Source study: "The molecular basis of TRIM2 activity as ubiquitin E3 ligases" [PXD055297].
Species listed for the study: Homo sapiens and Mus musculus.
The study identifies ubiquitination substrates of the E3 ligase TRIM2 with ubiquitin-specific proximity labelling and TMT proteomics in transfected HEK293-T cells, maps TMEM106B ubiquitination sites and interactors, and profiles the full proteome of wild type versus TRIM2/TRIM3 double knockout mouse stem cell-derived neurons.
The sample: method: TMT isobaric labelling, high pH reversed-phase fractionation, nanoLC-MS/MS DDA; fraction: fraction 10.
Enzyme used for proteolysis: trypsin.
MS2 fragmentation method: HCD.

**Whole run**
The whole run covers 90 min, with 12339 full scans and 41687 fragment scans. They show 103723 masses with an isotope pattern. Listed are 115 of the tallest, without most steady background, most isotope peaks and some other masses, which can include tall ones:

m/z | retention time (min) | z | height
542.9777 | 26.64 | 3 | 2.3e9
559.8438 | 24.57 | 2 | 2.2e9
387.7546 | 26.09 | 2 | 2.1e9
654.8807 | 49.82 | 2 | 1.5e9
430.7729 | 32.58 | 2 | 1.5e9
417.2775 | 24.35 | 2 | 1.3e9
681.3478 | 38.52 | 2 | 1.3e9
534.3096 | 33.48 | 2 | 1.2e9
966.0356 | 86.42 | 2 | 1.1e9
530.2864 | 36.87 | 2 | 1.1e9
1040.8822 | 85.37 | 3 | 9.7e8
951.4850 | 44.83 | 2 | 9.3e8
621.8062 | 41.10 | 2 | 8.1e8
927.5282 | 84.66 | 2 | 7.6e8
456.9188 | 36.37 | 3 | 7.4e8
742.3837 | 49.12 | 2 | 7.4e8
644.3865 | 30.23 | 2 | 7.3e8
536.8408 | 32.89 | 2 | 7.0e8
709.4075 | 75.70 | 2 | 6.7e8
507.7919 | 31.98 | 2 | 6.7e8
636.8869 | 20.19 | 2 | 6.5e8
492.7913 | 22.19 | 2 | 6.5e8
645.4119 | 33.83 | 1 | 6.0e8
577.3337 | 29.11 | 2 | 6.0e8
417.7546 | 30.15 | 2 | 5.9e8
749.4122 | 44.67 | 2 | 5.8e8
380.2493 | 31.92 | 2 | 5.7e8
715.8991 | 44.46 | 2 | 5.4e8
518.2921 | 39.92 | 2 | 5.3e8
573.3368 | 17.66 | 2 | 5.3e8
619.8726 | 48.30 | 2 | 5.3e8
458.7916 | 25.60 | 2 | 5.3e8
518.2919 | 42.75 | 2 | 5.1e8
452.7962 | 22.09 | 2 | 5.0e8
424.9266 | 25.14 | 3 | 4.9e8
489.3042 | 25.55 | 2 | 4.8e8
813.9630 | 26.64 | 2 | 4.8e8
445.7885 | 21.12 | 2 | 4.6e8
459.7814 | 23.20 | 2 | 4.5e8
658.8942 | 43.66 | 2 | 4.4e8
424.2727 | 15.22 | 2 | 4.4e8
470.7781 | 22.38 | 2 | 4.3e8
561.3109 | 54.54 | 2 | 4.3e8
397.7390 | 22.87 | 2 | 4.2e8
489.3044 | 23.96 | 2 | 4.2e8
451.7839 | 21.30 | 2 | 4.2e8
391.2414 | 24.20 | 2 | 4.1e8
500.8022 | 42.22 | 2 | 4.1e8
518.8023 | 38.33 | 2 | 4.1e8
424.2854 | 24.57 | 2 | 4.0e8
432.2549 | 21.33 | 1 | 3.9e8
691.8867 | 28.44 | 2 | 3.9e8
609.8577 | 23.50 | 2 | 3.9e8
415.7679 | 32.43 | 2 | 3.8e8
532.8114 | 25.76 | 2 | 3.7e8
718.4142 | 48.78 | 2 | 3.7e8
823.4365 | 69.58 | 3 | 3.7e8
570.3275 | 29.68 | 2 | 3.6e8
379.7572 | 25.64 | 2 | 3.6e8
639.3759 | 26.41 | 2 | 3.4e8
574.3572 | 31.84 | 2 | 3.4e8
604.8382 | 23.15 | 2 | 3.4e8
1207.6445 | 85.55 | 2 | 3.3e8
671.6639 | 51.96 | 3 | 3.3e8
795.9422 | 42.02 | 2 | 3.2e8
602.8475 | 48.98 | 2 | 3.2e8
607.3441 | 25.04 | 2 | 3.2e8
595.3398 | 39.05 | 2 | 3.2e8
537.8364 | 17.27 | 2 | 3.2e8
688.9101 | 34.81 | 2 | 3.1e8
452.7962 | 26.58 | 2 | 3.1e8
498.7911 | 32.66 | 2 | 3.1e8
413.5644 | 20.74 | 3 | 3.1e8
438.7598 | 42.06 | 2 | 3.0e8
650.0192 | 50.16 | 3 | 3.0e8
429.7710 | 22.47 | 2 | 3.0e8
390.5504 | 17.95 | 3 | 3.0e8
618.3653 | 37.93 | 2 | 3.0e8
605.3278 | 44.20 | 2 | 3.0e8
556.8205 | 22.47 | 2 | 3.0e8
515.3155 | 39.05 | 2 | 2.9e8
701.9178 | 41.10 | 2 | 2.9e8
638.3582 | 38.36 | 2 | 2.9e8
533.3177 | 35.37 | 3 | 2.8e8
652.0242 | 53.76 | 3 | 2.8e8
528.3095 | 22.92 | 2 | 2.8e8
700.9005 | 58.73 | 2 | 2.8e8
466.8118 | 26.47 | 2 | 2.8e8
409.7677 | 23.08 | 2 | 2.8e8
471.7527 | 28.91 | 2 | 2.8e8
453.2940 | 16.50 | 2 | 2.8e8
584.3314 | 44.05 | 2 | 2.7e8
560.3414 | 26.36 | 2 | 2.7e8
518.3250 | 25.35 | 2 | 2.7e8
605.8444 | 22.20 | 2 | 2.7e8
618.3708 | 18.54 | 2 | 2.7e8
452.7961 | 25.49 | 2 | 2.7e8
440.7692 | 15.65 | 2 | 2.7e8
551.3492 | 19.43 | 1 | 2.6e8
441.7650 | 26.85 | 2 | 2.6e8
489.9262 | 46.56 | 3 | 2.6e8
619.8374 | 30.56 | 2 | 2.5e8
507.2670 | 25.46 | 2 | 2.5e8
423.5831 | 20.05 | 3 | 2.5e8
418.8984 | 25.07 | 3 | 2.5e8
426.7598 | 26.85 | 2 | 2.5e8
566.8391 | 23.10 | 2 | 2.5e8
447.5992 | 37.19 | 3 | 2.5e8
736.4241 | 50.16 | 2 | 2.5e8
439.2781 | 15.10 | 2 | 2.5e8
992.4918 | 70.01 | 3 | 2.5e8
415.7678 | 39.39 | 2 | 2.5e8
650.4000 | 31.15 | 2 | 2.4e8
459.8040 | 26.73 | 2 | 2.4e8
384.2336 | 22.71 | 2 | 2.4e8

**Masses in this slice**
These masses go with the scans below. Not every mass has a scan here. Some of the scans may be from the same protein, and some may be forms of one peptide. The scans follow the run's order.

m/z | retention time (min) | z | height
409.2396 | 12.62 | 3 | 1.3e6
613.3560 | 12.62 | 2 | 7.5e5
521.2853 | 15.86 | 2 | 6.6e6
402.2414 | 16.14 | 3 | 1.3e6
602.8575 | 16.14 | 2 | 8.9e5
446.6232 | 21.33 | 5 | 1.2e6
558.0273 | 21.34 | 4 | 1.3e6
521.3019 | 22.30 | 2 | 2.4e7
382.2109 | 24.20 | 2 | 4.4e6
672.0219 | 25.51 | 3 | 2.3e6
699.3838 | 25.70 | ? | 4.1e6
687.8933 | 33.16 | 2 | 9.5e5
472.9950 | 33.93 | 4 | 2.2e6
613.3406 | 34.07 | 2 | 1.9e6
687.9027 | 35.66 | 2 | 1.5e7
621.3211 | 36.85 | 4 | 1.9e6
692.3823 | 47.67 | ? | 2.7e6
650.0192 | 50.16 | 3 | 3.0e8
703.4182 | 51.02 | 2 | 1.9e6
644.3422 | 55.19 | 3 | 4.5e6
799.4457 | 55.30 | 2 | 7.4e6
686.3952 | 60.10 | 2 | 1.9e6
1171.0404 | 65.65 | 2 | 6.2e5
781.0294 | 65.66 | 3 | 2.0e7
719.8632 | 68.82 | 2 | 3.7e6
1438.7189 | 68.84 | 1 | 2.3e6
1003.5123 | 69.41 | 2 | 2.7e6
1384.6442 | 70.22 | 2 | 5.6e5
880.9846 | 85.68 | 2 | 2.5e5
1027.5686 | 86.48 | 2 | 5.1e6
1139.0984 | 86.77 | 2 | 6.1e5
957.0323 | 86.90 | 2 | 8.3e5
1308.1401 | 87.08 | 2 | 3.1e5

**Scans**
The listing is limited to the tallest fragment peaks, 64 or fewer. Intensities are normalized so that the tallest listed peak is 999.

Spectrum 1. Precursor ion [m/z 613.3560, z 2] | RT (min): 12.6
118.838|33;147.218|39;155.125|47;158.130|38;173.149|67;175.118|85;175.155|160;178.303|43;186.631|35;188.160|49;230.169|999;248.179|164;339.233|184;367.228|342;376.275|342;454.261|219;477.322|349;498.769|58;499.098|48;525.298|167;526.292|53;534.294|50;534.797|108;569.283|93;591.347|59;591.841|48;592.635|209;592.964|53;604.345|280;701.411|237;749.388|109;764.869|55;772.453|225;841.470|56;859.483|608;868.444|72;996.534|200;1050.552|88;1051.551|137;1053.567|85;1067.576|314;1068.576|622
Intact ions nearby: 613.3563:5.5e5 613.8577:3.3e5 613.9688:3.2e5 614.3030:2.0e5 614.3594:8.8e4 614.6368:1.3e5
Peptide call: [+229.1629]-HSASHTK[+229.1629] (prob. 95%)
Matched peaks: 376.275 (y1); 477.322 (y2); 701.411 (y4); 772.453 (y5); 859.483 (y6); 367.228 (b1); 454.261 (b2); 525.298 (b3); 749.388 (b5); 841.470 (y6-H2O); 339.233 (a1); 604.345 (prec-H2O²⁺); 230.169 (tag ion)

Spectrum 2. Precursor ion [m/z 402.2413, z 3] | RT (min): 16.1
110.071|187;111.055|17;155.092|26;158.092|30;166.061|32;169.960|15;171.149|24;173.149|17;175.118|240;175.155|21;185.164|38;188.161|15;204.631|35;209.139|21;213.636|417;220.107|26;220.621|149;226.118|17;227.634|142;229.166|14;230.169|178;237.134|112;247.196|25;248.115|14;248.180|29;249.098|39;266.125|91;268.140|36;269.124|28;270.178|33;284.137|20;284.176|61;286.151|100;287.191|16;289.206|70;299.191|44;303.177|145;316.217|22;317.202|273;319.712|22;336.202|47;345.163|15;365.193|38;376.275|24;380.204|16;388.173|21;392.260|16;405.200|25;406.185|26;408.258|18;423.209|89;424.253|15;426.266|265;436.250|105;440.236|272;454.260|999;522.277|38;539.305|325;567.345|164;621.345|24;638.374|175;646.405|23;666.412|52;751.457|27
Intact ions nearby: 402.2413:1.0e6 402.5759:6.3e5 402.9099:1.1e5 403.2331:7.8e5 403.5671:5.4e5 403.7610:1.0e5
Peptide call: [+229.1629]-SHLVVHQR (prob. 99%)
Matched peaks: 175.118 (y1); 303.177 (y2); 440.236 (y3); 220.621 (y3²⁺); 539.305 (y4); 638.374 (y5); 751.457 (y6); 317.202 (b1); 454.260 (b2); 227.634 (b2²⁺); 567.345 (b3); 284.176 (b3²⁺); 666.412 (b4); 158.092 (y1-NH3); 286.151 (y2-NH3); 423.209 (y3-NH3); 522.277 (y4-NH3); 621.345 (y5-NH3); 436.250 (b2-H2O); 289.206 (a1); 426.266 (a2); 209.139 (int(VH-CO)); 237.134 (int(VH)); 266.125 (int(HQ)); 336.202 (int(VVH)); 365.193 (int(VHQ)); 110.071 (imm H); 230.169 (tag ion)

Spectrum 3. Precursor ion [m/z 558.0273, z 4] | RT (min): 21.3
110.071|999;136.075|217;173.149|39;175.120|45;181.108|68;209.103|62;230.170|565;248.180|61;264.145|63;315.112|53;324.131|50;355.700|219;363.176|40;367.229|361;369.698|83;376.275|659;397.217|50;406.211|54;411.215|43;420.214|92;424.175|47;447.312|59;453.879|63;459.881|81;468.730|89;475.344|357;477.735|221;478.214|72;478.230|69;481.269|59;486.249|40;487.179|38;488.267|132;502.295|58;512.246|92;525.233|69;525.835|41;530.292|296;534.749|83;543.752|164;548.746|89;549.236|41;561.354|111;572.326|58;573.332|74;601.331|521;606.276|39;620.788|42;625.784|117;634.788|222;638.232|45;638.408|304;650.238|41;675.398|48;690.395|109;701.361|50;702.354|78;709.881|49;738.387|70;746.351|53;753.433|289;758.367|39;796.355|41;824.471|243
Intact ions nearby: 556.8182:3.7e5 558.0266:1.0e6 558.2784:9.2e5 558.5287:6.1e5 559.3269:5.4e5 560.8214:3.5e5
Peptide call: [+229.1629]-HYAHTDC[+57.0215]PGHADYVK[+229.1629] (prob. 99%)
Matched peaks: 376.275 (y1); 475.344 (y2); 638.408 (y3); 753.433 (y4); 824.471 (y5); 481.269 (y6²⁺); 367.229 (b1); 530.292 (b2); 601.331 (b3); 738.387 (b4); 369.698 (b4²⁺); 477.735 (b6²⁺); 606.276 (b8²⁺); 634.788 (b9²⁺); 796.355 (b12²⁺); 411.215 (b5-H2O²⁺); 468.730 (b6-H2O²⁺); 548.746 (b7-H2O²⁺); 625.784 (b9-H2O²⁺); 502.295 (a2); 573.332 (a3); 181.108 (int(AH-CO)); 209.103 (int(AH)); 315.112 (int(C[+57.0215]PG)); 324.131 (int(HAD)); 363.176 (int(PGHA)); 110.071 (imm H); 136.075 (imm Y); 230.170 (tag ion)

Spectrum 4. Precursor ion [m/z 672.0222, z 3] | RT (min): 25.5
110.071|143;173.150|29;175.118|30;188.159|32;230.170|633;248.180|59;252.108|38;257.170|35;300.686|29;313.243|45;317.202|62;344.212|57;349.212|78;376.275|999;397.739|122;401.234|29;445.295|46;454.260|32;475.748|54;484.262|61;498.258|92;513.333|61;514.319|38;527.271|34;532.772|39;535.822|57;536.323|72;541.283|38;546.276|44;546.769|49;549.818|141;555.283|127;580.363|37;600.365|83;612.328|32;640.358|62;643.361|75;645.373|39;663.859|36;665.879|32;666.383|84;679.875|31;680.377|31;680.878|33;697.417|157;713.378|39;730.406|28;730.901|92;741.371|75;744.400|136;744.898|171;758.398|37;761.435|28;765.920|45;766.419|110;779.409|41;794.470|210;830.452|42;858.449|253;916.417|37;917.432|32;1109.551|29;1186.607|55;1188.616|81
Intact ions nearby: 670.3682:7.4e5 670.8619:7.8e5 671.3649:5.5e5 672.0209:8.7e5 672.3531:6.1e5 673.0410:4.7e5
Peptide call: [+229.1629]-SHTGEK[+229.1629]PYEC[+47.9847]K[+229.1629] (prob. 90%)
Matched peaks: 376.275 (y1); 527.271 (y2); 916.417 (y5); 317.202 (b1); 454.260 (b2); 612.328 (b4); 741.371 (b5); 549.818 (b6²⁺); 679.875 (b8²⁺); 744.400 (b9²⁺); 713.378 (a5); 645.373 (int(TGEK[+229.1629])); 110.071 (imm H); 230.170 (tag ion); 680.377 (b8²⁺+i); 680.878 (b8²⁺+2i); 744.898 (b9²⁺+i)

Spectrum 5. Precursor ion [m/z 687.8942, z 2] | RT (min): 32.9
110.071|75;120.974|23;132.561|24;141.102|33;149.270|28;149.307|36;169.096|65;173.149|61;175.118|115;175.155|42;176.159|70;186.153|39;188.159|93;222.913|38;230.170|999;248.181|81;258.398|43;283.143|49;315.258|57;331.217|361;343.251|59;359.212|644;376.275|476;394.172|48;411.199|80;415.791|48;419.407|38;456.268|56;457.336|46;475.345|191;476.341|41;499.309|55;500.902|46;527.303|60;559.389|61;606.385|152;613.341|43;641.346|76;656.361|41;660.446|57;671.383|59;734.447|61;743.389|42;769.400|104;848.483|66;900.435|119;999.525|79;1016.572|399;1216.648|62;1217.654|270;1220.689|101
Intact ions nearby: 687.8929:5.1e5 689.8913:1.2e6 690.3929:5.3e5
Peptide call: [+229.1629]-EPANQMVK[+229.1629] (prob. 99%)
Matched peaks: 376.275 (y1); 475.345 (y2); 606.385 (y3); 734.447 (y4); 848.483 (y5); 1016.572 (y7); 359.212 (b1); 456.268 (b2); 527.303 (b3); 641.346 (b4); 769.400 (b5); 900.435 (b6); 999.525 (b7); 457.336 (y2-H2O); 331.217 (a1); 499.309 (a3); 141.102 (int(PA-CO)); 169.096 (int(PA)); 411.199 (int(PANQ)); 230.170 (tag ion)

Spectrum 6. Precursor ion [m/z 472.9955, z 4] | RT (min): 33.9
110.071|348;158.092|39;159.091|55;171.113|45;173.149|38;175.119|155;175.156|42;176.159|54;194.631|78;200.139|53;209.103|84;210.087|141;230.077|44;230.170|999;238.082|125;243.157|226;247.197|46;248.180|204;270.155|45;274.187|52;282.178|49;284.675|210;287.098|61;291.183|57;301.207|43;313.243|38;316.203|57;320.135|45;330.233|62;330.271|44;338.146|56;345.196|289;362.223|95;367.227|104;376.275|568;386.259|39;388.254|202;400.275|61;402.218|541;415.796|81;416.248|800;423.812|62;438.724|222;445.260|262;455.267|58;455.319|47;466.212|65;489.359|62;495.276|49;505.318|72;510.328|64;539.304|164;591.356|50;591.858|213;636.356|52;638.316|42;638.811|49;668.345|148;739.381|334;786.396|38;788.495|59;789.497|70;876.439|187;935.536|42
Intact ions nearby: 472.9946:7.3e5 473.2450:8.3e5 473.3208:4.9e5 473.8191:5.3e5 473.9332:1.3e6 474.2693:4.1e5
Peptide call: [+229.1629]-WPTGDNIHAEHQVR (prob. 99%)
Matched peaks: 175.119 (y1); 274.187 (y2); 539.304 (y4); 270.155 (y4²⁺); 668.345 (y5); 739.381 (y6); 876.439 (y7); 438.724 (y7²⁺); 638.316 (y11²⁺); 416.248 (b1); 786.396 (b5); 158.092 (y1-NH3); 388.254 (a1); 287.098 (int(GDN)); 320.135 (int(HAE-H2O)); 338.146 (int(HAE)); 110.071 (imm H); 159.091 (imm W); 230.170 (tag ion); 638.811 (y11²⁺+i)

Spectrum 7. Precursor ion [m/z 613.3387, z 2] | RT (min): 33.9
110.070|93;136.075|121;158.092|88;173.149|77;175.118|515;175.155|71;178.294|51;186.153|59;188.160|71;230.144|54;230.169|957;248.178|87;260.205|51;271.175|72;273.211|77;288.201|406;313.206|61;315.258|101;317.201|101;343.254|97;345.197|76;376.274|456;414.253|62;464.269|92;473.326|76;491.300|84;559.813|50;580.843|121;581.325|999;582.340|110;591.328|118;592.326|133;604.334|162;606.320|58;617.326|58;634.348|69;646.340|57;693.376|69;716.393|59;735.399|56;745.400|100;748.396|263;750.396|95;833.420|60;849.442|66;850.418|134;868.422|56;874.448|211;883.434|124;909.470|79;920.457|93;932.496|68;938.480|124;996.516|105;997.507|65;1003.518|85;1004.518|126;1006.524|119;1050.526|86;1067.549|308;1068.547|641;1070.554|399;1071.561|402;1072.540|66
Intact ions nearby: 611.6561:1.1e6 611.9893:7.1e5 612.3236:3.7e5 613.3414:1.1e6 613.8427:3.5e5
Peptide call: [+229.1629]-SFQTGTSIR (prob. 99%)
Matched peaks: 175.118 (y1); 288.201 (y2); 634.348 (y6); 909.470 (y8); 317.201 (b1); 464.269 (b2); 592.326 (b3); 693.376 (b4); 750.396 (b5); 938.480 (b7); 158.092 (y1-NH3); 271.175 (y2-NH3); 617.326 (y6-NH3); 920.457 (b7-H2O); 604.334 (prec-H2O²⁺); 230.169 (tag ion)

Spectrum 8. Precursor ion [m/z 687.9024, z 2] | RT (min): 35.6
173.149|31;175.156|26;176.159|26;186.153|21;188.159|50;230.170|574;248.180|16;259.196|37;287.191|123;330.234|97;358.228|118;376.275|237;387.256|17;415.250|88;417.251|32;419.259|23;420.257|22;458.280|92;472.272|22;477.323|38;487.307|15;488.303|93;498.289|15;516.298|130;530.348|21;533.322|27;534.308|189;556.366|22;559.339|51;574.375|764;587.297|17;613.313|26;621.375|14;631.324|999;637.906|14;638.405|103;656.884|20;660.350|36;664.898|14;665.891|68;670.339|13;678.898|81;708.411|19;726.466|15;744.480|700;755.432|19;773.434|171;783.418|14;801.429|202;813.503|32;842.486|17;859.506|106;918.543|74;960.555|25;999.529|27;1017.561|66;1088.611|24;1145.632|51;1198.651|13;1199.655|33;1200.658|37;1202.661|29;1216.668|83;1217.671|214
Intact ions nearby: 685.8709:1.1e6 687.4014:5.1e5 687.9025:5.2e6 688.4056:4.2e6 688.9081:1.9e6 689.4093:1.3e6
Peptide call: [+229.1629]-GAGTN[+0.9840]GLPTK[+229.1629] (prob. 99%)
Matched peaks: 376.275 (y1); 477.323 (y2); 574.375 (y3); 744.480 (y5); 859.506 (y6); 960.555 (y7); 1088.611 (y9); 287.191 (b1); 358.228 (b2); 415.250 (b3); 516.298 (b4); 631.324 (b5); 801.429 (b7); 999.529 (b9); 556.366 (y3-H2O); 726.466 (y5-H2O); 842.486 (y6-NH3); 472.272 (y7-NH3²⁺); 498.289 (b4-H2O); 613.313 (b5-H2O); 670.339 (b6-H2O); 783.418 (b7-H2O); 259.196 (a1); 330.234 (a2); 387.256 (a3); 488.303 (a4); 773.434 (a7); 678.898 (prec-H2O²⁺); 230.170 (tag ion)

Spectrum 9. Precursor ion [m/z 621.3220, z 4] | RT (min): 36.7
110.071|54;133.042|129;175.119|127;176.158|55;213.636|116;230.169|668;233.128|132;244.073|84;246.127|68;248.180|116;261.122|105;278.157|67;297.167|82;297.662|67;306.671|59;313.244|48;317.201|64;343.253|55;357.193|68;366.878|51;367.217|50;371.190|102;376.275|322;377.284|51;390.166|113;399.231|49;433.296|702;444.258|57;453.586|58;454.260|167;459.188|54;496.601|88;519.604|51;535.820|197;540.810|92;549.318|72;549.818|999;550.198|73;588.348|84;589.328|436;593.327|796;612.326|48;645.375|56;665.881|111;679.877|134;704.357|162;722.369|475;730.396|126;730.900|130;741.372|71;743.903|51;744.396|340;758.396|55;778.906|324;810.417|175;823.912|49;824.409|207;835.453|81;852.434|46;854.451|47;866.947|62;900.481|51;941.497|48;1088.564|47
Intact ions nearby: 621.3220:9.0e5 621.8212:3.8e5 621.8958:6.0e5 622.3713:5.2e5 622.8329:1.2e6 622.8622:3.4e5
Peptide call: [+229.1629]-SHTGEK[+229.1629]PYEC[+57.0215]IEC[+57.0215]GK[+229.1629] (prob. 99%)
Matched peaks: 376.275 (y1); 433.296 (y2); 593.327 (y3); 297.167 (y3²⁺); 722.369 (y4); 835.453 (y5); 317.201 (b1); 454.260 (b2); 278.157 (b3²⁺); 612.326 (b4); 306.671 (b4²⁺); 741.372 (b5); 371.190 (b5²⁺); 549.818 (b6²⁺); 366.878 (b6³⁺); 399.231 (b7³⁺); 679.877 (b8²⁺); 453.586 (b8³⁺); 744.396 (b9²⁺); 496.601 (b9³⁺); 824.409 (b10²⁺); 704.357 (y4-H2O); 297.662 (b4-H2O²⁺); 540.810 (b6-H2O²⁺); 233.128 (int(PY-CO)); 261.122 (int(PY)); 390.166 (int(PYE)); 550.198 (int(PYEC[+57.0215])); 645.375 (int(TGEK[+229.1629])); 110.071 (imm H); 133.042 (imm C(cam)); 230.169 (tag ion)

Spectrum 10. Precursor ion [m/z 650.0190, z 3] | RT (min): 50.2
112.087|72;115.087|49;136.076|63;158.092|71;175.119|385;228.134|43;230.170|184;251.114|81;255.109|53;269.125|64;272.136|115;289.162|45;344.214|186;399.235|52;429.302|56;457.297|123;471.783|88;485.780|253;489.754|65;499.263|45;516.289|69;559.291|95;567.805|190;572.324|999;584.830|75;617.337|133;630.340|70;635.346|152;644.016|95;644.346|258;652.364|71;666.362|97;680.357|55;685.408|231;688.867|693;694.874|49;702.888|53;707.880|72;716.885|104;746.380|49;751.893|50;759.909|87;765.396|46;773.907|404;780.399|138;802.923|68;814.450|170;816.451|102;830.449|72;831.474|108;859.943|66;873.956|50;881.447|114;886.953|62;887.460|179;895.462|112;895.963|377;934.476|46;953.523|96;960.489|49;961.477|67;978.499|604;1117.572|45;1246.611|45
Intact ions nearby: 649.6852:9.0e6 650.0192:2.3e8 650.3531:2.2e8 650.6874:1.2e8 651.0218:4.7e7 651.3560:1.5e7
Peptide call: [+229.1629]-NLDIERPTYTNLNR (prob. 99%)
Matched peaks: 175.119 (y1); 289.162 (y2); 516.289 (y4); 617.337 (y5); 780.399 (y6); 881.447 (y7); 978.499 (y8); 489.754 (y8²⁺); 567.805 (y9²⁺); 688.867 (y11²⁺); 746.380 (y12²⁺); 802.923 (y13²⁺); 344.214 (b1); 457.297 (b2); 572.324 (b3); 685.408 (b4); 814.450 (b5); 485.780 (b6²⁺); 584.830 (b8²⁺); 666.362 (b9²⁺); 716.885 (b10²⁺); 773.907 (b11²⁺); 830.449 (b12²⁺); 158.092 (y1-NH3); 272.136 (y2-NH3); 499.263 (y4-NH3); 960.489 (y8-H2O); 961.477 (y8-NH3); 1117.572 (y9-NH3); 559.291 (y9-NH3²⁺); 1246.611 (y10-NH3); 680.357 (y11-NH3²⁺); 953.523 (b6-NH3); 707.880 (b10-H2O²⁺); 765.396 (b11-NH3²⁺); 429.302 (a2); 644.016 (prec-H2O³⁺); 644.346 (prec-NH3³⁺); 228.134 (int(NL)); 399.235 (int(IER)); 112.087 (imm R-NH3); 136.076 (imm Y); 230.170 (tag ion)

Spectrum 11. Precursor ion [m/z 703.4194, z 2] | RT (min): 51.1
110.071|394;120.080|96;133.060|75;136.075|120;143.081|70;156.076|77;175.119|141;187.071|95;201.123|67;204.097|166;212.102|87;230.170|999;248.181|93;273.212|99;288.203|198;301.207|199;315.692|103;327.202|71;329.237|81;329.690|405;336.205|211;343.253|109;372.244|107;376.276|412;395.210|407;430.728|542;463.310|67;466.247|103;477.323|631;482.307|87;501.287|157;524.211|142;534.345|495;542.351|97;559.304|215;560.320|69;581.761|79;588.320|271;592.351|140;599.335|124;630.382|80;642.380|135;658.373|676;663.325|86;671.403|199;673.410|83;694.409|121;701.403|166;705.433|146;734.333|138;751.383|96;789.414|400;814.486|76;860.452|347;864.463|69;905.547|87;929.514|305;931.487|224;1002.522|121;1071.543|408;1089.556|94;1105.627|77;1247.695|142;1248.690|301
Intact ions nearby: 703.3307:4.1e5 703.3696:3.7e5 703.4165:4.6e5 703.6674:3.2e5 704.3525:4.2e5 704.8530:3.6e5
Peptide call: [+229.1629]-AAESIIDTK[+229.1629] (prob. 99%)
Matched peaks: 376.276 (y1); 477.323 (y2); 592.351 (y3); 705.433 (y4); 905.547 (y6); 1105.627 (y8); 301.207 (b1); 372.244 (b2); 501.287 (b3); 588.320 (b4); 701.403 (b5); 814.486 (b6); 929.514 (b7); 273.212 (a1); 560.320 (a4); 673.410 (a5); 694.409 (prec-H2O²⁺); 230.170 (tag ion)

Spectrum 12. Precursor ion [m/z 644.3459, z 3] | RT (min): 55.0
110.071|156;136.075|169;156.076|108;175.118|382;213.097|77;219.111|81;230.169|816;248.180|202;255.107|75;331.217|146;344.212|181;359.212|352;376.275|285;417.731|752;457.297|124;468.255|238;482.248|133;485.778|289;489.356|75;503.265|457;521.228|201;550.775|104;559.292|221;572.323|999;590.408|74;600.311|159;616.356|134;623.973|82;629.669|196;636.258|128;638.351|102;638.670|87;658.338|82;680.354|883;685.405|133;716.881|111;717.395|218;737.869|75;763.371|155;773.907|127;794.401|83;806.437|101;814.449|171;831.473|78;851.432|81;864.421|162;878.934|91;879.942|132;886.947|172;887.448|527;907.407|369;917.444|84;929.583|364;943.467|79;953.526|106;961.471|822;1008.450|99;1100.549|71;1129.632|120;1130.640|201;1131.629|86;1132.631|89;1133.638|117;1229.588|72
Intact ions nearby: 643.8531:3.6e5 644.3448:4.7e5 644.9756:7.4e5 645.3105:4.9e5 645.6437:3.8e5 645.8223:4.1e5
Against scan 10, this peptide measures about 17.02 Da lighter. Recurring here: that scan's b2, b3, b4, b5, b6²⁺, b10²⁺, b11²⁺ and y1. Shifted by that mass, divided by the ion's charge: scan 10's y5 to 600.311, y6 to 763.371, y7 to 864.421, y8 to 961.471, y9²⁺ to 559.292.
Peptide call: [+229.1629]-NLDIERPTYTNLN[-17.0265]R (prob. 75%); else other (prob. 25%)
Matched peaks: 175.118 (y1); 600.311 (y5); 763.371 (y6); 864.421 (y7); 961.471 (y8); 559.292 (y9²⁺); 680.354 (y11²⁺); 737.869 (y12²⁺); 794.401 (y13²⁺); 344.212 (b1); 457.297 (b2); 572.323 (b3); 685.405 (b4); 814.449 (b5); 485.778 (b6²⁺); 716.881 (b10²⁺); 773.907 (b11²⁺); 255.107 (y2-NH3); 943.467 (y8-H2O); 1100.549 (y9-NH3); 550.775 (y9-NH3²⁺); 1229.588 (y10-NH3); 953.526 (b6-NH3); 638.670 (prec-NH3³⁺); 136.075 (imm Y); 230.169 (tag ion)

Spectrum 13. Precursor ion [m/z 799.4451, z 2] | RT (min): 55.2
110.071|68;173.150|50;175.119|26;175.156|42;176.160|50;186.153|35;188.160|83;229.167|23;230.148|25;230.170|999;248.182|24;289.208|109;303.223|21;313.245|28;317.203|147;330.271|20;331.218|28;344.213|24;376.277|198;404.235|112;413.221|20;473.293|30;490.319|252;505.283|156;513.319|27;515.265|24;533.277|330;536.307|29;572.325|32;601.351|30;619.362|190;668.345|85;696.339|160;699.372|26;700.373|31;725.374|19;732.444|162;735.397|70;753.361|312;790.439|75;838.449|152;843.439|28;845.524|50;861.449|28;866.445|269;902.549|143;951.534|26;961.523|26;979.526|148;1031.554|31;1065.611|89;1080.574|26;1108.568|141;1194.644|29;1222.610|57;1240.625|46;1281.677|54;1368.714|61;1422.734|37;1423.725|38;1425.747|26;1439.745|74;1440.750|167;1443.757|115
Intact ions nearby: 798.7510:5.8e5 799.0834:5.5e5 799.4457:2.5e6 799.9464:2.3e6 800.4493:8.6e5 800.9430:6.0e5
Peptide call: [+229.1629]-SSEYGLLENK[+229.1629] (prob. 99%)
Matched peaks: 376.277 (y1); 490.319 (y2); 619.362 (y3); 732.444 (y4); 845.524 (y5); 902.549 (y6); 1065.611 (y7); 1194.644 (y8); 1281.677 (y9); 317.203 (b1); 404.235 (b2); 533.277 (b3); 696.339 (b4); 753.361 (b5); 866.445 (b6); 979.526 (b7); 1108.568 (b8); 1222.610 (b9); 473.293 (y2-NH3); 601.351 (y3-H2O); 515.265 (b3-H2O); 961.523 (b7-H2O); 289.208 (a1); 505.283 (a3); 668.345 (a4); 838.449 (a6); 951.534 (a7); 1080.574 (a8); 790.439 (prec-H2O²⁺); 230.170 (tag ion)
Further peaks fit a co-eluting peptide: [+229.1629]-NLDSTTVAVHGEEIYC[+57.0215]K[+229.1629] (3+, m/z 798.75): 536.307 (y2); 572.325 (b3); 699.372 (y3); 861.449 (b6); 1031.554 (b8)

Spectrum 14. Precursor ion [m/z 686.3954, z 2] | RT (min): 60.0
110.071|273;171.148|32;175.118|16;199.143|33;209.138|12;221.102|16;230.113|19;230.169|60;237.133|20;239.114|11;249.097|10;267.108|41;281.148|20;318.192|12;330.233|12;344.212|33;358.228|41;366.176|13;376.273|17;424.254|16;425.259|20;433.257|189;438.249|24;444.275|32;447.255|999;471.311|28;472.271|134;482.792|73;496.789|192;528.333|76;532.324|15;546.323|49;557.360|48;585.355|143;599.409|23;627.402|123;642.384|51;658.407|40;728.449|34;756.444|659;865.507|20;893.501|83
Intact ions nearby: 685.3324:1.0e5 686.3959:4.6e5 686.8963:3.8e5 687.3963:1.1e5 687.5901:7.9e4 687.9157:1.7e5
Peptide call: [+229.1629]-QIGVEHVVVY (prob. 99%)
Matched peaks: 281.148 (y2); 358.228 (b1); 471.311 (b2); 528.333 (b3); 627.402 (b4); 756.444 (b5); 893.501 (b6); 447.255 (b6²⁺); 496.789 (b7²⁺); 546.323 (b8²⁺); 438.249 (b6-H2O²⁺); 330.233 (a1); 599.409 (a4); 728.449 (a5); 865.507 (a6); 171.148 (int(VV-CO)); 199.143 (int(VV)); 209.138 (int(HV-CO)); 237.133 (int(HV)); 239.114 (int(EH-CO)); 249.097 (int(EH-H2O)); 267.108 (int(EH)); 366.176 (int(VEH)); 110.071 (imm H); 230.169 (tag ion)

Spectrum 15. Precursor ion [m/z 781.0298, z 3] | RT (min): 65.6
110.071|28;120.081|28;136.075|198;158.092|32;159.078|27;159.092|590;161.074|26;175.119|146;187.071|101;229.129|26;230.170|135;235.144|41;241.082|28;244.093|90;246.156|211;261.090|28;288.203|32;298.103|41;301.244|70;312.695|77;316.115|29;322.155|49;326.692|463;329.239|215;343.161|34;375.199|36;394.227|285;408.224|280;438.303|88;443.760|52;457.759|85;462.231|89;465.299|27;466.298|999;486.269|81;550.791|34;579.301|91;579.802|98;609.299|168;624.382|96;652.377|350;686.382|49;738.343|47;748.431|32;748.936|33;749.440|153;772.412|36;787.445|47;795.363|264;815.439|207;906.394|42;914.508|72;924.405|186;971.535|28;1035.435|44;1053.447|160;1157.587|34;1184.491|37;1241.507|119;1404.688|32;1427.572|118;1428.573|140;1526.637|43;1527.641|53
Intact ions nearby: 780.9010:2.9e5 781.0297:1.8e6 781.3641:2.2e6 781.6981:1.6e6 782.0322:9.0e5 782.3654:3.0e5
Peptide call: [+229.1629]-VHWYVGEGMEEGEFSEAR (prob. 99%)
Matched peaks: 175.119 (y1); 246.156 (y2); 375.199 (y3); 462.231 (y4); 609.299 (y5); 738.343 (y6); 795.363 (y7); 924.405 (y8); 1053.447 (y9); 1184.491 (y10); 1241.507 (y11); 1427.572 (y13); 1526.637 (y14); 329.239 (b1); 466.298 (b2); 652.377 (b3); 326.692 (b3²⁺); 815.439 (b4); 408.224 (b4²⁺); 914.508 (b5); 457.759 (b5²⁺); 971.535 (b6); 486.269 (b6²⁺); 550.791 (b7²⁺); 1157.587 (b8); 579.301 (b8²⁺); 158.092 (y1-NH3); 229.129 (y2-NH3); 906.394 (y8-H2O); 1035.435 (y9-H2O); 301.244 (a1); 438.303 (a2); 624.382 (a3); 787.445 (a4); 159.078 (int(GE-CO)); 187.071 (int(GE)); 244.093 (int(GEG)); 261.090 (int(ME)); 298.103 (int(EEG-H2O)); 316.115 (int(EEG)); 343.161 (int(VGEG)); 110.071 (imm H); 120.081 (imm F); 136.075 (imm Y); 159.092 (imm W); 230.170 (tag ion); 579.802 (b8²⁺+i); 1428.573 (y13+i); 1527.641 (y14+i)

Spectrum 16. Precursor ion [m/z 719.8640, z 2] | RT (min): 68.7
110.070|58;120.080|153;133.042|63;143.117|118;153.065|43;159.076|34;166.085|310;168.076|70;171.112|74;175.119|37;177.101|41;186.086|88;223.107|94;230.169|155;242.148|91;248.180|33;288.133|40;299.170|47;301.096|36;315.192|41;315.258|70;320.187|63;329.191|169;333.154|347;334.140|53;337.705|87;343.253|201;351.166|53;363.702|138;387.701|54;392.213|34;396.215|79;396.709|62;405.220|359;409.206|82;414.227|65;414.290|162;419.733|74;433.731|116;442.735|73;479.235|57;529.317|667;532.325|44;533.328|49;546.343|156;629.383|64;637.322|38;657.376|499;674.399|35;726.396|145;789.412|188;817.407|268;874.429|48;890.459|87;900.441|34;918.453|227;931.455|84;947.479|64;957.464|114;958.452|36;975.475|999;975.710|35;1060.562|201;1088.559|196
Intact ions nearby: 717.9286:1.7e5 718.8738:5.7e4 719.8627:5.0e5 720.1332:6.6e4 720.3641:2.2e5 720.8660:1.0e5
Peptide call: [+229.1629]-LADQC[+57.0215]TGLQGF (prob. 99%)
Matched peaks: 166.085 (y1); 223.107 (y2); 351.166 (y3); 343.253 (b1); 414.290 (b2); 529.317 (b3); 657.376 (b4); 817.407 (b5); 918.453 (b6); 975.475 (b7); 1088.559 (b8); 333.154 (y3-H2O); 334.140 (y3-NH3); 900.441 (b6-H2O); 957.464 (b7-H2O); 958.452 (b7-NH3); 315.258 (a1); 629.383 (a4); 789.412 (a5); 890.459 (a6); 947.479 (a7); 1060.562 (a8); 143.117 (int(GL-CO)); 159.076 (int(TG)); 171.112 (int(GL)); 186.086 (int(QG)); 242.148 (int(LQ)); 299.170 (int(GLQ)); 120.080 (imm F); 133.042 (imm C(cam)); 230.169 (tag ion)

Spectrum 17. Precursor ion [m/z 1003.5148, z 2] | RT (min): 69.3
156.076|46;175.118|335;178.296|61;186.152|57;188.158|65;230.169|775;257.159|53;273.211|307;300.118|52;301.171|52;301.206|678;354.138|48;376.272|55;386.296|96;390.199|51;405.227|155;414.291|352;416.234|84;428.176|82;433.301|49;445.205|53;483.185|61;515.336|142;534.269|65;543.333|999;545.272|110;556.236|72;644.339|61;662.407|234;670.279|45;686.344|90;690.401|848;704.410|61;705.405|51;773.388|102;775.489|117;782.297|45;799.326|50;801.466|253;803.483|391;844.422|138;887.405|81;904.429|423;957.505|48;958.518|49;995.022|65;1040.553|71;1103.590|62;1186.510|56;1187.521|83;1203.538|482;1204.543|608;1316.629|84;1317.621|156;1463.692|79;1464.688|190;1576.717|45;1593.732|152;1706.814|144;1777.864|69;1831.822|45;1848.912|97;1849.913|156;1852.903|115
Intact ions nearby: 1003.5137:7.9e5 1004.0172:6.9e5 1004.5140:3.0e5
Peptide call: [+229.1629]-ALEFIPSDQQNEMVR (prob. 99%)
Matched peaks: 175.118 (y1); 405.227 (y3); 534.269 (y4); 904.429 (y7); 1203.538 (y10); 1316.629 (y11); 1463.692 (y12); 301.206 (b1); 414.291 (b2); 543.333 (b3); 690.401 (b4); 803.483 (b5); 257.159 (y2-NH3); 887.405 (y7-NH3); 1186.510 (y10-NH3); 273.211 (a1); 386.296 (a2); 515.336 (a3); 662.407 (a4); 775.489 (a5); 300.118 (int(PSD)); 390.199 (int(LEF)); 428.176 (int(PSDQ)); 556.236 (int(PSDQQ)); 670.279 (int(PSDQQN)); 230.169 (tag ion); 1204.543 (y10+i)
Further peaks fit a co-eluting peptide: [+229.1629]-ADEVEALTFPPSSGK[+229.1629] (2+, m/z 1003.54): 376.272 (y1); 416.234 (b2); 545.272 (b3); 644.339 (b4); 704.410 (y5); 773.388 (b5); 801.466 (y6); 844.422 (b6); 957.505 (b7)

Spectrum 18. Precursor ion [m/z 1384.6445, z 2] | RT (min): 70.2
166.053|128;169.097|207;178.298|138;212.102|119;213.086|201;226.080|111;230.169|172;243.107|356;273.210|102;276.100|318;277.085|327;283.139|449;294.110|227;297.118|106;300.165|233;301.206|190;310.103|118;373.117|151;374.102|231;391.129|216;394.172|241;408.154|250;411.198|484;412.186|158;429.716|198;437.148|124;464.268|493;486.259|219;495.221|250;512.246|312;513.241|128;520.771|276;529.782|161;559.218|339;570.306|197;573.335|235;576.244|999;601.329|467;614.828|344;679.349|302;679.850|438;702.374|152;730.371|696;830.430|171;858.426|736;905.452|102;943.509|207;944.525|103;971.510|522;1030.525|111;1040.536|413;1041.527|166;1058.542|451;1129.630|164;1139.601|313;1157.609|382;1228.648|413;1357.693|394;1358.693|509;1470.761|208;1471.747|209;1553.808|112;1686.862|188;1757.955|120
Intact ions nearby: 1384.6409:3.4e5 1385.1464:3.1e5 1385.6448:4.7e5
Peptide call: [+229.1629]-AYHEQLSVAEITNAC[+57.0215]FEPANQM[+15.9949] (prob. 99%)
Matched peaks: 166.053 (y1); 294.110 (y2); 408.154 (y3); 576.244 (y5); 301.206 (b1); 464.268 (b2); 601.329 (b3); 730.371 (b4); 858.426 (b5); 971.510 (b6); 1058.542 (b7); 1157.609 (b8); 1228.648 (b9); 1357.693 (b10); 1470.761 (b11); 276.100 (y2-H2O); 277.085 (y2-NH3); 391.129 (y3-NH3); 512.246 (y5-CH4SO); 559.218 (y5-NH3); 1040.536 (b7-H2O); 1041.527 (b7-NH3); 1139.601 (b8-H2O); 1553.808 (b12-H2O); 273.210 (a1); 573.335 (a3); 702.374 (a4); 830.430 (a5); 169.097 (int(PA)); 243.107 (int(NQ)); 283.139 (int(PAN)); 411.198 (int(PANQ)); 437.148 (int(C[+57.0215]FE)); 230.169 (tag ion); 1358.693 (b10+i)

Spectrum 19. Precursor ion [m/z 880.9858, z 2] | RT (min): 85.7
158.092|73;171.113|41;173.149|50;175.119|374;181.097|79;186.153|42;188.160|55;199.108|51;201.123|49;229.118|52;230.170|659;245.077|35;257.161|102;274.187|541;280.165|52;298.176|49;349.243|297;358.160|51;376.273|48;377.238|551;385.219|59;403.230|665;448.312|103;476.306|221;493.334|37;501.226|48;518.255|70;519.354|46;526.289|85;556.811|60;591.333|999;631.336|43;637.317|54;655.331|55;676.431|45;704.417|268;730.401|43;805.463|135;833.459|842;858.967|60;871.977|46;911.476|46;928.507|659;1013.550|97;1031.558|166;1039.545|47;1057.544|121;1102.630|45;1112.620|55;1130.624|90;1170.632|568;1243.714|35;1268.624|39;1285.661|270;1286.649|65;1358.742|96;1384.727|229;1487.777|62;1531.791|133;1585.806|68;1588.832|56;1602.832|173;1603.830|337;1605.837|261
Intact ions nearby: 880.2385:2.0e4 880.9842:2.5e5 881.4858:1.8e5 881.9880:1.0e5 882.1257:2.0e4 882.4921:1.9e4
Peptide call: [+229.1629]-FVDLEPTVIDEVR (prob. 99%)
Matched peaks: 175.119 (y1); 274.187 (y2); 403.230 (y3); 518.255 (y4); 631.336 (y5); 730.401 (y6); 928.507 (y8); 1057.544 (y9); 1170.632 (y10); 1285.661 (y11); 1384.727 (y12); 377.238 (b1); 476.306 (b2); 591.333 (b3); 704.417 (b4); 833.459 (b5); 1031.558 (b7); 1130.624 (b8); 1243.714 (b9); 1358.742 (b10); 1487.777 (b11); 158.092 (y1-NH3); 257.161 (y2-NH3); 385.219 (y3-H2O); 501.226 (y4-NH3); 911.476 (y8-NH3); 1039.545 (y9-H2O); 1268.624 (y11-NH3); 1013.550 (b7-H2O); 1112.620 (b8-H2O); 349.243 (a1); 448.312 (a2); 805.463 (a5); 1102.630 (a8); 871.977 (prec-H2O²⁺); 171.113 (int(PT-CO)); 181.097 (int(PT-H2O)); 199.108 (int(PT)); 201.123 (int(TV)); 229.118 (int(DL)); 245.077 (int(DE)); 280.165 (int(PTV-H2O)); 298.176 (int(PTV)); 358.160 (int(DLE)); 526.289 (int(PTVID)); 655.331 (int(PTVIDE)); 230.170 (tag ion)

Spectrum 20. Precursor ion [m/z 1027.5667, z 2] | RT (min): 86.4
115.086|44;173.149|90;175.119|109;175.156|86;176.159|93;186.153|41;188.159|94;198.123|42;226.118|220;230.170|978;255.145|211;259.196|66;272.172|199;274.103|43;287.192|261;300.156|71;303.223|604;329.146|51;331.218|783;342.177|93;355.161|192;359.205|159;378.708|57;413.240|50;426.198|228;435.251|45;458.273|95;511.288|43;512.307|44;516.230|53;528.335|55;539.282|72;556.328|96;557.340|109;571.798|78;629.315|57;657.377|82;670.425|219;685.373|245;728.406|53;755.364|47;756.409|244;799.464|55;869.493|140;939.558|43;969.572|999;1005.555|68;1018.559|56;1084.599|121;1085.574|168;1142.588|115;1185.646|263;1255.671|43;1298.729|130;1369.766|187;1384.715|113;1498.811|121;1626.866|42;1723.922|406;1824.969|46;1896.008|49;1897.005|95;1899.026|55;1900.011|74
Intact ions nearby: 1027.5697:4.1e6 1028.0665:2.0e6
Peptide call: [+229.1629]-TPQEAITDGLEIVVSPR (prob. 99%)
Matched peaks: 175.119 (y1); 272.172 (y2); 359.205 (y3); 458.273 (y4); 557.340 (y5); 670.425 (y6); 799.464 (y7); 969.572 (y9); 1084.599 (y10); 1185.646 (y11); 1298.729 (y12); 1369.766 (y13); 1498.811 (y14); 1626.866 (y15); 1723.922 (y16); 331.218 (b1); 556.328 (b3); 685.373 (b4); 756.409 (b5); 869.493 (b6); 1085.574 (b8); 1142.588 (b9); 1255.671 (b10); 1384.715 (b11); 255.145 (y2-NH3); 342.177 (y3-NH3); 303.223 (a1); 528.335 (a3); 657.377 (a4); 1018.559 (prec-H2O²⁺); 198.123 (int(PQ-CO)); 226.118 (int(PQ)); 274.103 (int(TDG)); 300.156 (int(GLE)); 329.146 (int(QEA)); 355.161 (int(PQE)); 413.240 (int(GLEI)); 426.198 (int(PQEA)); 539.282 (int(PQEAI)); 230.170 (tag ion)

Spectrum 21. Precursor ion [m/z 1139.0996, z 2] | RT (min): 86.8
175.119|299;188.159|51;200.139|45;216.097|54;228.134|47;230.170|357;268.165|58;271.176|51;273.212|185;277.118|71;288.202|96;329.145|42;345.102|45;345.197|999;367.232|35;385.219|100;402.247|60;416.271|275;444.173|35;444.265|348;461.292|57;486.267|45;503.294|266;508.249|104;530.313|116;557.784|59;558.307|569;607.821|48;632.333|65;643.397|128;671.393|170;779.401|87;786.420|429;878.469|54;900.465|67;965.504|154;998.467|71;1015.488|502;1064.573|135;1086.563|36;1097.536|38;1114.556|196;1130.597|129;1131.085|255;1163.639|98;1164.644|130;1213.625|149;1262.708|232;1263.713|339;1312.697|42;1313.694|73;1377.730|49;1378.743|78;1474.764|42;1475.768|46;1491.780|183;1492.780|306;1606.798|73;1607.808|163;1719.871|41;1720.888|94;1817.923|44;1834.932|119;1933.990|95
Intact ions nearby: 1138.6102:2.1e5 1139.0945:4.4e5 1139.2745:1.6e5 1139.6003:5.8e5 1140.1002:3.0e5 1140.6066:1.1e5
Peptide call: [+229.1629]-DVNLDNDVVVSVFETNIR (prob. 99%)
Matched peaks: 175.119 (y1); 288.202 (y2); 402.247 (y3); 503.294 (y4); 632.333 (y5); 779.401 (y6); 878.469 (y7); 965.504 (y8); 1064.573 (y9); 1163.639 (y10); 1262.708 (y11); 1377.730 (y12); 1491.780 (y13); 1606.798 (y14); 345.197 (b1); 444.265 (b2); 558.307 (b3); 671.393 (b4); 786.420 (b5); 900.465 (b6); 1015.488 (b7); 1114.556 (b8); 1213.625 (b9); 1312.697 (b10); 271.176 (y2-NH3); 385.219 (y3-NH3); 486.267 (y4-NH3); 1474.764 (y13-NH3); 998.467 (b7-NH3); 1097.536 (b8-NH3); 416.271 (a2); 530.313 (a3); 643.397 (a4); 1086.563 (a8); 1130.597 (prec-NH3²⁺); 200.139 (int(NL-CO)); 216.097 (int(TN)); 228.134 (int(NL)); 277.118 (int(FE)); 329.145 (int(NDV)); 345.102 (int(DND)); 444.173 (int(DNDV)); 230.170 (tag ion); 1164.644 (y10+i); 1263.713 (y11+i); 1378.743 (y12+i); 1475.768 (y13-NH3+i); 1492.780 (y13+i)

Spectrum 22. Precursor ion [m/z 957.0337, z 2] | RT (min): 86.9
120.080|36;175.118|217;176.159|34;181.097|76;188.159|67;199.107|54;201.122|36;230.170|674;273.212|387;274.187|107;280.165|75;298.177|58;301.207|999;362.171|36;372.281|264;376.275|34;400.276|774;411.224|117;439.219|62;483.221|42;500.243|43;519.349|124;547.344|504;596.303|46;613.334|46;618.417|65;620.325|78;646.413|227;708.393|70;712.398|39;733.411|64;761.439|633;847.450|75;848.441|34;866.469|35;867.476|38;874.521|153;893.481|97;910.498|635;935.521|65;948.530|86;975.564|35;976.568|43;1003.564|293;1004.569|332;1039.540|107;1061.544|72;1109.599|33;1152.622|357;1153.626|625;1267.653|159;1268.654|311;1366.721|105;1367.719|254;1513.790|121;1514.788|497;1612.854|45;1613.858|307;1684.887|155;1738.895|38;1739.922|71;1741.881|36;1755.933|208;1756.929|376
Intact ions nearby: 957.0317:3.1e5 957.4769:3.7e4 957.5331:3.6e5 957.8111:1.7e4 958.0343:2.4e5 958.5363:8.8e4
Peptide call: [+229.1629]-AVFVDLEPTVID[-18.0106]EVR (prob. 80%); else [+229.1629]-AVFVDLEPTVIDE[-18.0106]VR (prob. 5%)
Same sequence; the site is what is uncertain.
Matched peaks (top candidate): 175.118 (y1); 274.187 (y2); 500.243 (y4); 613.334 (y5); 712.398 (y6); 910.498 (y8); 1039.540 (y9); 1152.622 (y10); 1267.653 (y11); 1366.721 (y12); 1513.790 (y13); 1612.854 (y14); 301.207 (b1); 400.276 (b2); 547.344 (b3); 646.413 (b4); 761.439 (b5); 874.521 (b6); 1003.564 (b7); 483.221 (y4-NH3); 596.303 (y5-NH3); 273.212 (a1); 372.281 (a2); 519.349 (a3); 618.417 (a4); 975.564 (a7); 181.097 (int(PT-H2O)); 199.107 (int(PT)); 201.122 (int(TV)); 280.165 (int(PTV-H2O)); 298.177 (int(PTV)); 362.171 (int(FVD)); 411.224 (int(TVID[-18.0106])); 439.219 (int(VID[-18.0106]E)); 120.080 (imm F); 230.170 (tag ion); 976.568 (a7+i); 1004.569 (b7+i)

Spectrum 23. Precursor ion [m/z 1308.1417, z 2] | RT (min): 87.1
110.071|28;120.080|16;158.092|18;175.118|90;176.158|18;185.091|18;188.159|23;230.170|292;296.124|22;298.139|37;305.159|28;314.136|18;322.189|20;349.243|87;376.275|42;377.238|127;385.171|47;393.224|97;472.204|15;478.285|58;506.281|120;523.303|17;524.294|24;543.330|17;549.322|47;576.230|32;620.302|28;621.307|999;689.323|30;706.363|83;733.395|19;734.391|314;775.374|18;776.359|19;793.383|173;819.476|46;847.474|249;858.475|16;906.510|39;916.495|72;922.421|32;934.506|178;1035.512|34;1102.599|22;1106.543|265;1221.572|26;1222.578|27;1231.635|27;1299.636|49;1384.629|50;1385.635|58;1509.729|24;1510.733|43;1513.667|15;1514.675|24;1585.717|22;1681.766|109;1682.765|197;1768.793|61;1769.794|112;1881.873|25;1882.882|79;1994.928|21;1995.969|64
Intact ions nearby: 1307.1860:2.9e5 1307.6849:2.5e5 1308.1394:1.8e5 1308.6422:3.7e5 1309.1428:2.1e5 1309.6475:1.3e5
Peptide call: [+229.1629]-FEDILSPAEYDALESPSEAFR (prob. 99%)
Matched peaks: 175.118 (y1); 322.189 (y2); 393.224 (y3); 793.383 (y7); 922.421 (y8); 1035.512 (y9); 1106.543 (y10); 1221.572 (y11); 1384.629 (y12); 1513.667 (y13); 1681.766 (y15); 1768.793 (y16); 1881.873 (y17); 377.238 (b1); 506.281 (b2); 621.307 (b3); 734.391 (b4); 847.474 (b5); 934.506 (b6); 1102.599 (b8); 1231.635 (b9); 1509.729 (b11); 158.092 (y1-NH3); 305.159 (y2-NH3); 689.323 (y6-NH3); 775.374 (y7-H2O); 776.359 (y7-NH3); 916.495 (b6-H2O); 349.243 (a1); 478.285 (a2); 819.476 (a5); 906.510 (a6); 185.091 (int(SP)); 296.124 (int(ESP-H2O)); 298.139 (int(PAE)); 314.136 (int(ESP)); 385.171 (int(SPAE)); 576.230 (int(PAEYD)); 120.080 (imm F); 230.170 (tag ion); 1222.578 (y11+i); 1385.635 (y12+i); 1510.733 (b11+i); 1514.675 (y13+i); 1682.765 (y15+i); 1769.794 (y16+i)

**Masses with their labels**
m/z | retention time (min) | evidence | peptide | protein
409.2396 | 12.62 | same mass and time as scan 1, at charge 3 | [+229.1629]-HSASHTK[+229.1629] | Zfp37
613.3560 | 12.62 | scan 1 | [+229.1629]-HSASHTK[+229.1629] | Zfp37
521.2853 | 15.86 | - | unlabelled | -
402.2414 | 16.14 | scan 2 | [+229.1629]-SHLVVHQR | Zfp37 (or a close relative)
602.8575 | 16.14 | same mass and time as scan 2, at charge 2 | [+229.1629]-SHLVVHQR | Zfp37 (or a close relative)
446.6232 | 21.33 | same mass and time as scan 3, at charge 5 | [+229.1629]-HYAHTDC[+57.0215]PGHADYVK[+229.1629] | Tufm
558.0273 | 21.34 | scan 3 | [+229.1629]-HYAHTDC[+57.0215]PGHADYVK[+229.1629] | Tufm
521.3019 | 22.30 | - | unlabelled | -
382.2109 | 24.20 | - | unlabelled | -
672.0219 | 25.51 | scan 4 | [+229.1629]-SHTGEK[+229.1629]PYEC[+47.9847]K[+229.1629] | Zfp37 (or a close relative)
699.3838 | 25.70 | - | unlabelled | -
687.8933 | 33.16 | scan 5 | [+229.1629]-EPANQMVK[+229.1629] | Tuba1a (or a close relative)
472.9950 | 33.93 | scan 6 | [+229.1629]-WPTGDNIHAEHQVR | Pum1
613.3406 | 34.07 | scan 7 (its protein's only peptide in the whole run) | [+229.1629]-SFQTGTSIR | Sec24a (rests on one peptide)
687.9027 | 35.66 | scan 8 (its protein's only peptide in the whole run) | [+229.1629]-GAGTN[+0.9840]GLPTK[+229.1629] | UPF0729 protein C18orf32 homolog (Q91WE4) (rests on one peptide)
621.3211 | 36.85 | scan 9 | [+229.1629]-SHTGEK[+229.1629]PYEC[+57.0215]IEC[+57.0215]GK[+229.1629] | Zfp37
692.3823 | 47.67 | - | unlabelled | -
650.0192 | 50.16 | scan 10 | [+229.1629]-NLDIERPTYTNLNR | Tuba1a (or a close relative)
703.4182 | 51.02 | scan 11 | [+229.1629]-AAESIIDTK[+229.1629] | Polr1e
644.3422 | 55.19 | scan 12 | [+229.1629]-NLDIERPTYTNLN[-17.0265]R (uncertain) | Tuba1a (or a close relative), if the peptide is right
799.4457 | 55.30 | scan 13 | [+229.1629]-SSEYGLLENK[+229.1629] | Zfp37
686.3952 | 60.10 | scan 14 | [+229.1629]-QIGVEHVVVY | Tufm
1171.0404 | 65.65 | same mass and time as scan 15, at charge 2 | [+229.1629]-VHWYVGEGMEEGEFSEAR | Tuba1a (or a close relative)
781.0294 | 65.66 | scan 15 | [+229.1629]-VHWYVGEGMEEGEFSEAR | Tuba1a (or a close relative)
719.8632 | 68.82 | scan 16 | [+229.1629]-LADQC[+57.0215]TGLQGF | Tuba1a (or a close relative)
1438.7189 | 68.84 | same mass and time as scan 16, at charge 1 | [+229.1629]-LADQC[+57.0215]TGLQGF | Tuba1a (or a close relative)
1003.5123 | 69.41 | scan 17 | [+229.1629]-ALEFIPSDQQNEMVR | a variant or close relative of Pum1
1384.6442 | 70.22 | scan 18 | [+229.1629]-AYHEQLSVAEITNAC[+57.0215]FEPANQM[+15.9949] | Tuba1a (or a close relative)
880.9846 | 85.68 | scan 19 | [+229.1629]-FVDLEPTVIDEVR | Tuba1a (or a close relative)
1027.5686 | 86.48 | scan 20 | [+229.1629]-TPQEAITDGLEIVVSPR | Rnf2
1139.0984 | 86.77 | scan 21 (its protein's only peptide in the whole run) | [+229.1629]-DVNLDNDVVVSVFETNIR | Edem3 (rests on one peptide)
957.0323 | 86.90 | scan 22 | [+229.1629]-AVFVDLEPTVID[-18.0106]EVR (site uncertain) | Tuba1a (or a close relative)
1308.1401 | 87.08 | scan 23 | [+229.1629]-FEDILSPAEYDALESPSEAFR | Polr1e

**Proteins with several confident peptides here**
- Scans 1, 2, 4, 9 and 13: 5 peptides of Zinc finger protein 37 (Zfp37, P17141). These scans cover residues 121-130, 219-225, 296-303, 360-370 and 556-570 of its 594 residues. 2 of the peptides could also come from a close relative.
- Scans 3 and 14: 2 peptides of Elongation factor Tu, mitochondrial (Tufm, Q8BFR5). These scans cover residues 121-135 and 170-179 of its 452 residues.
- Scans 5, 10, 15, 16, 18, 19 and 22: 7 peptides of Tubulin alpha-1A chain (Tuba1a, P68369). These scans cover residues 65-79, 125-135, 216-229, 281-304 and 405-422 of its 451 residues. Each could also come from a close relative. Scan 12 may belong here too.
- Scans 6 and 17: 2 peptides of Pumilio homolog 1 (Pum1, Q80U78) or of its close relatives.
- Scans 11 and 23: 2 peptides of DNA-directed RNA polymerase I subunit RPA49 (Polr1e, Q8K202). These scans cover residues 234-242 and 279-299 of its 482 residues.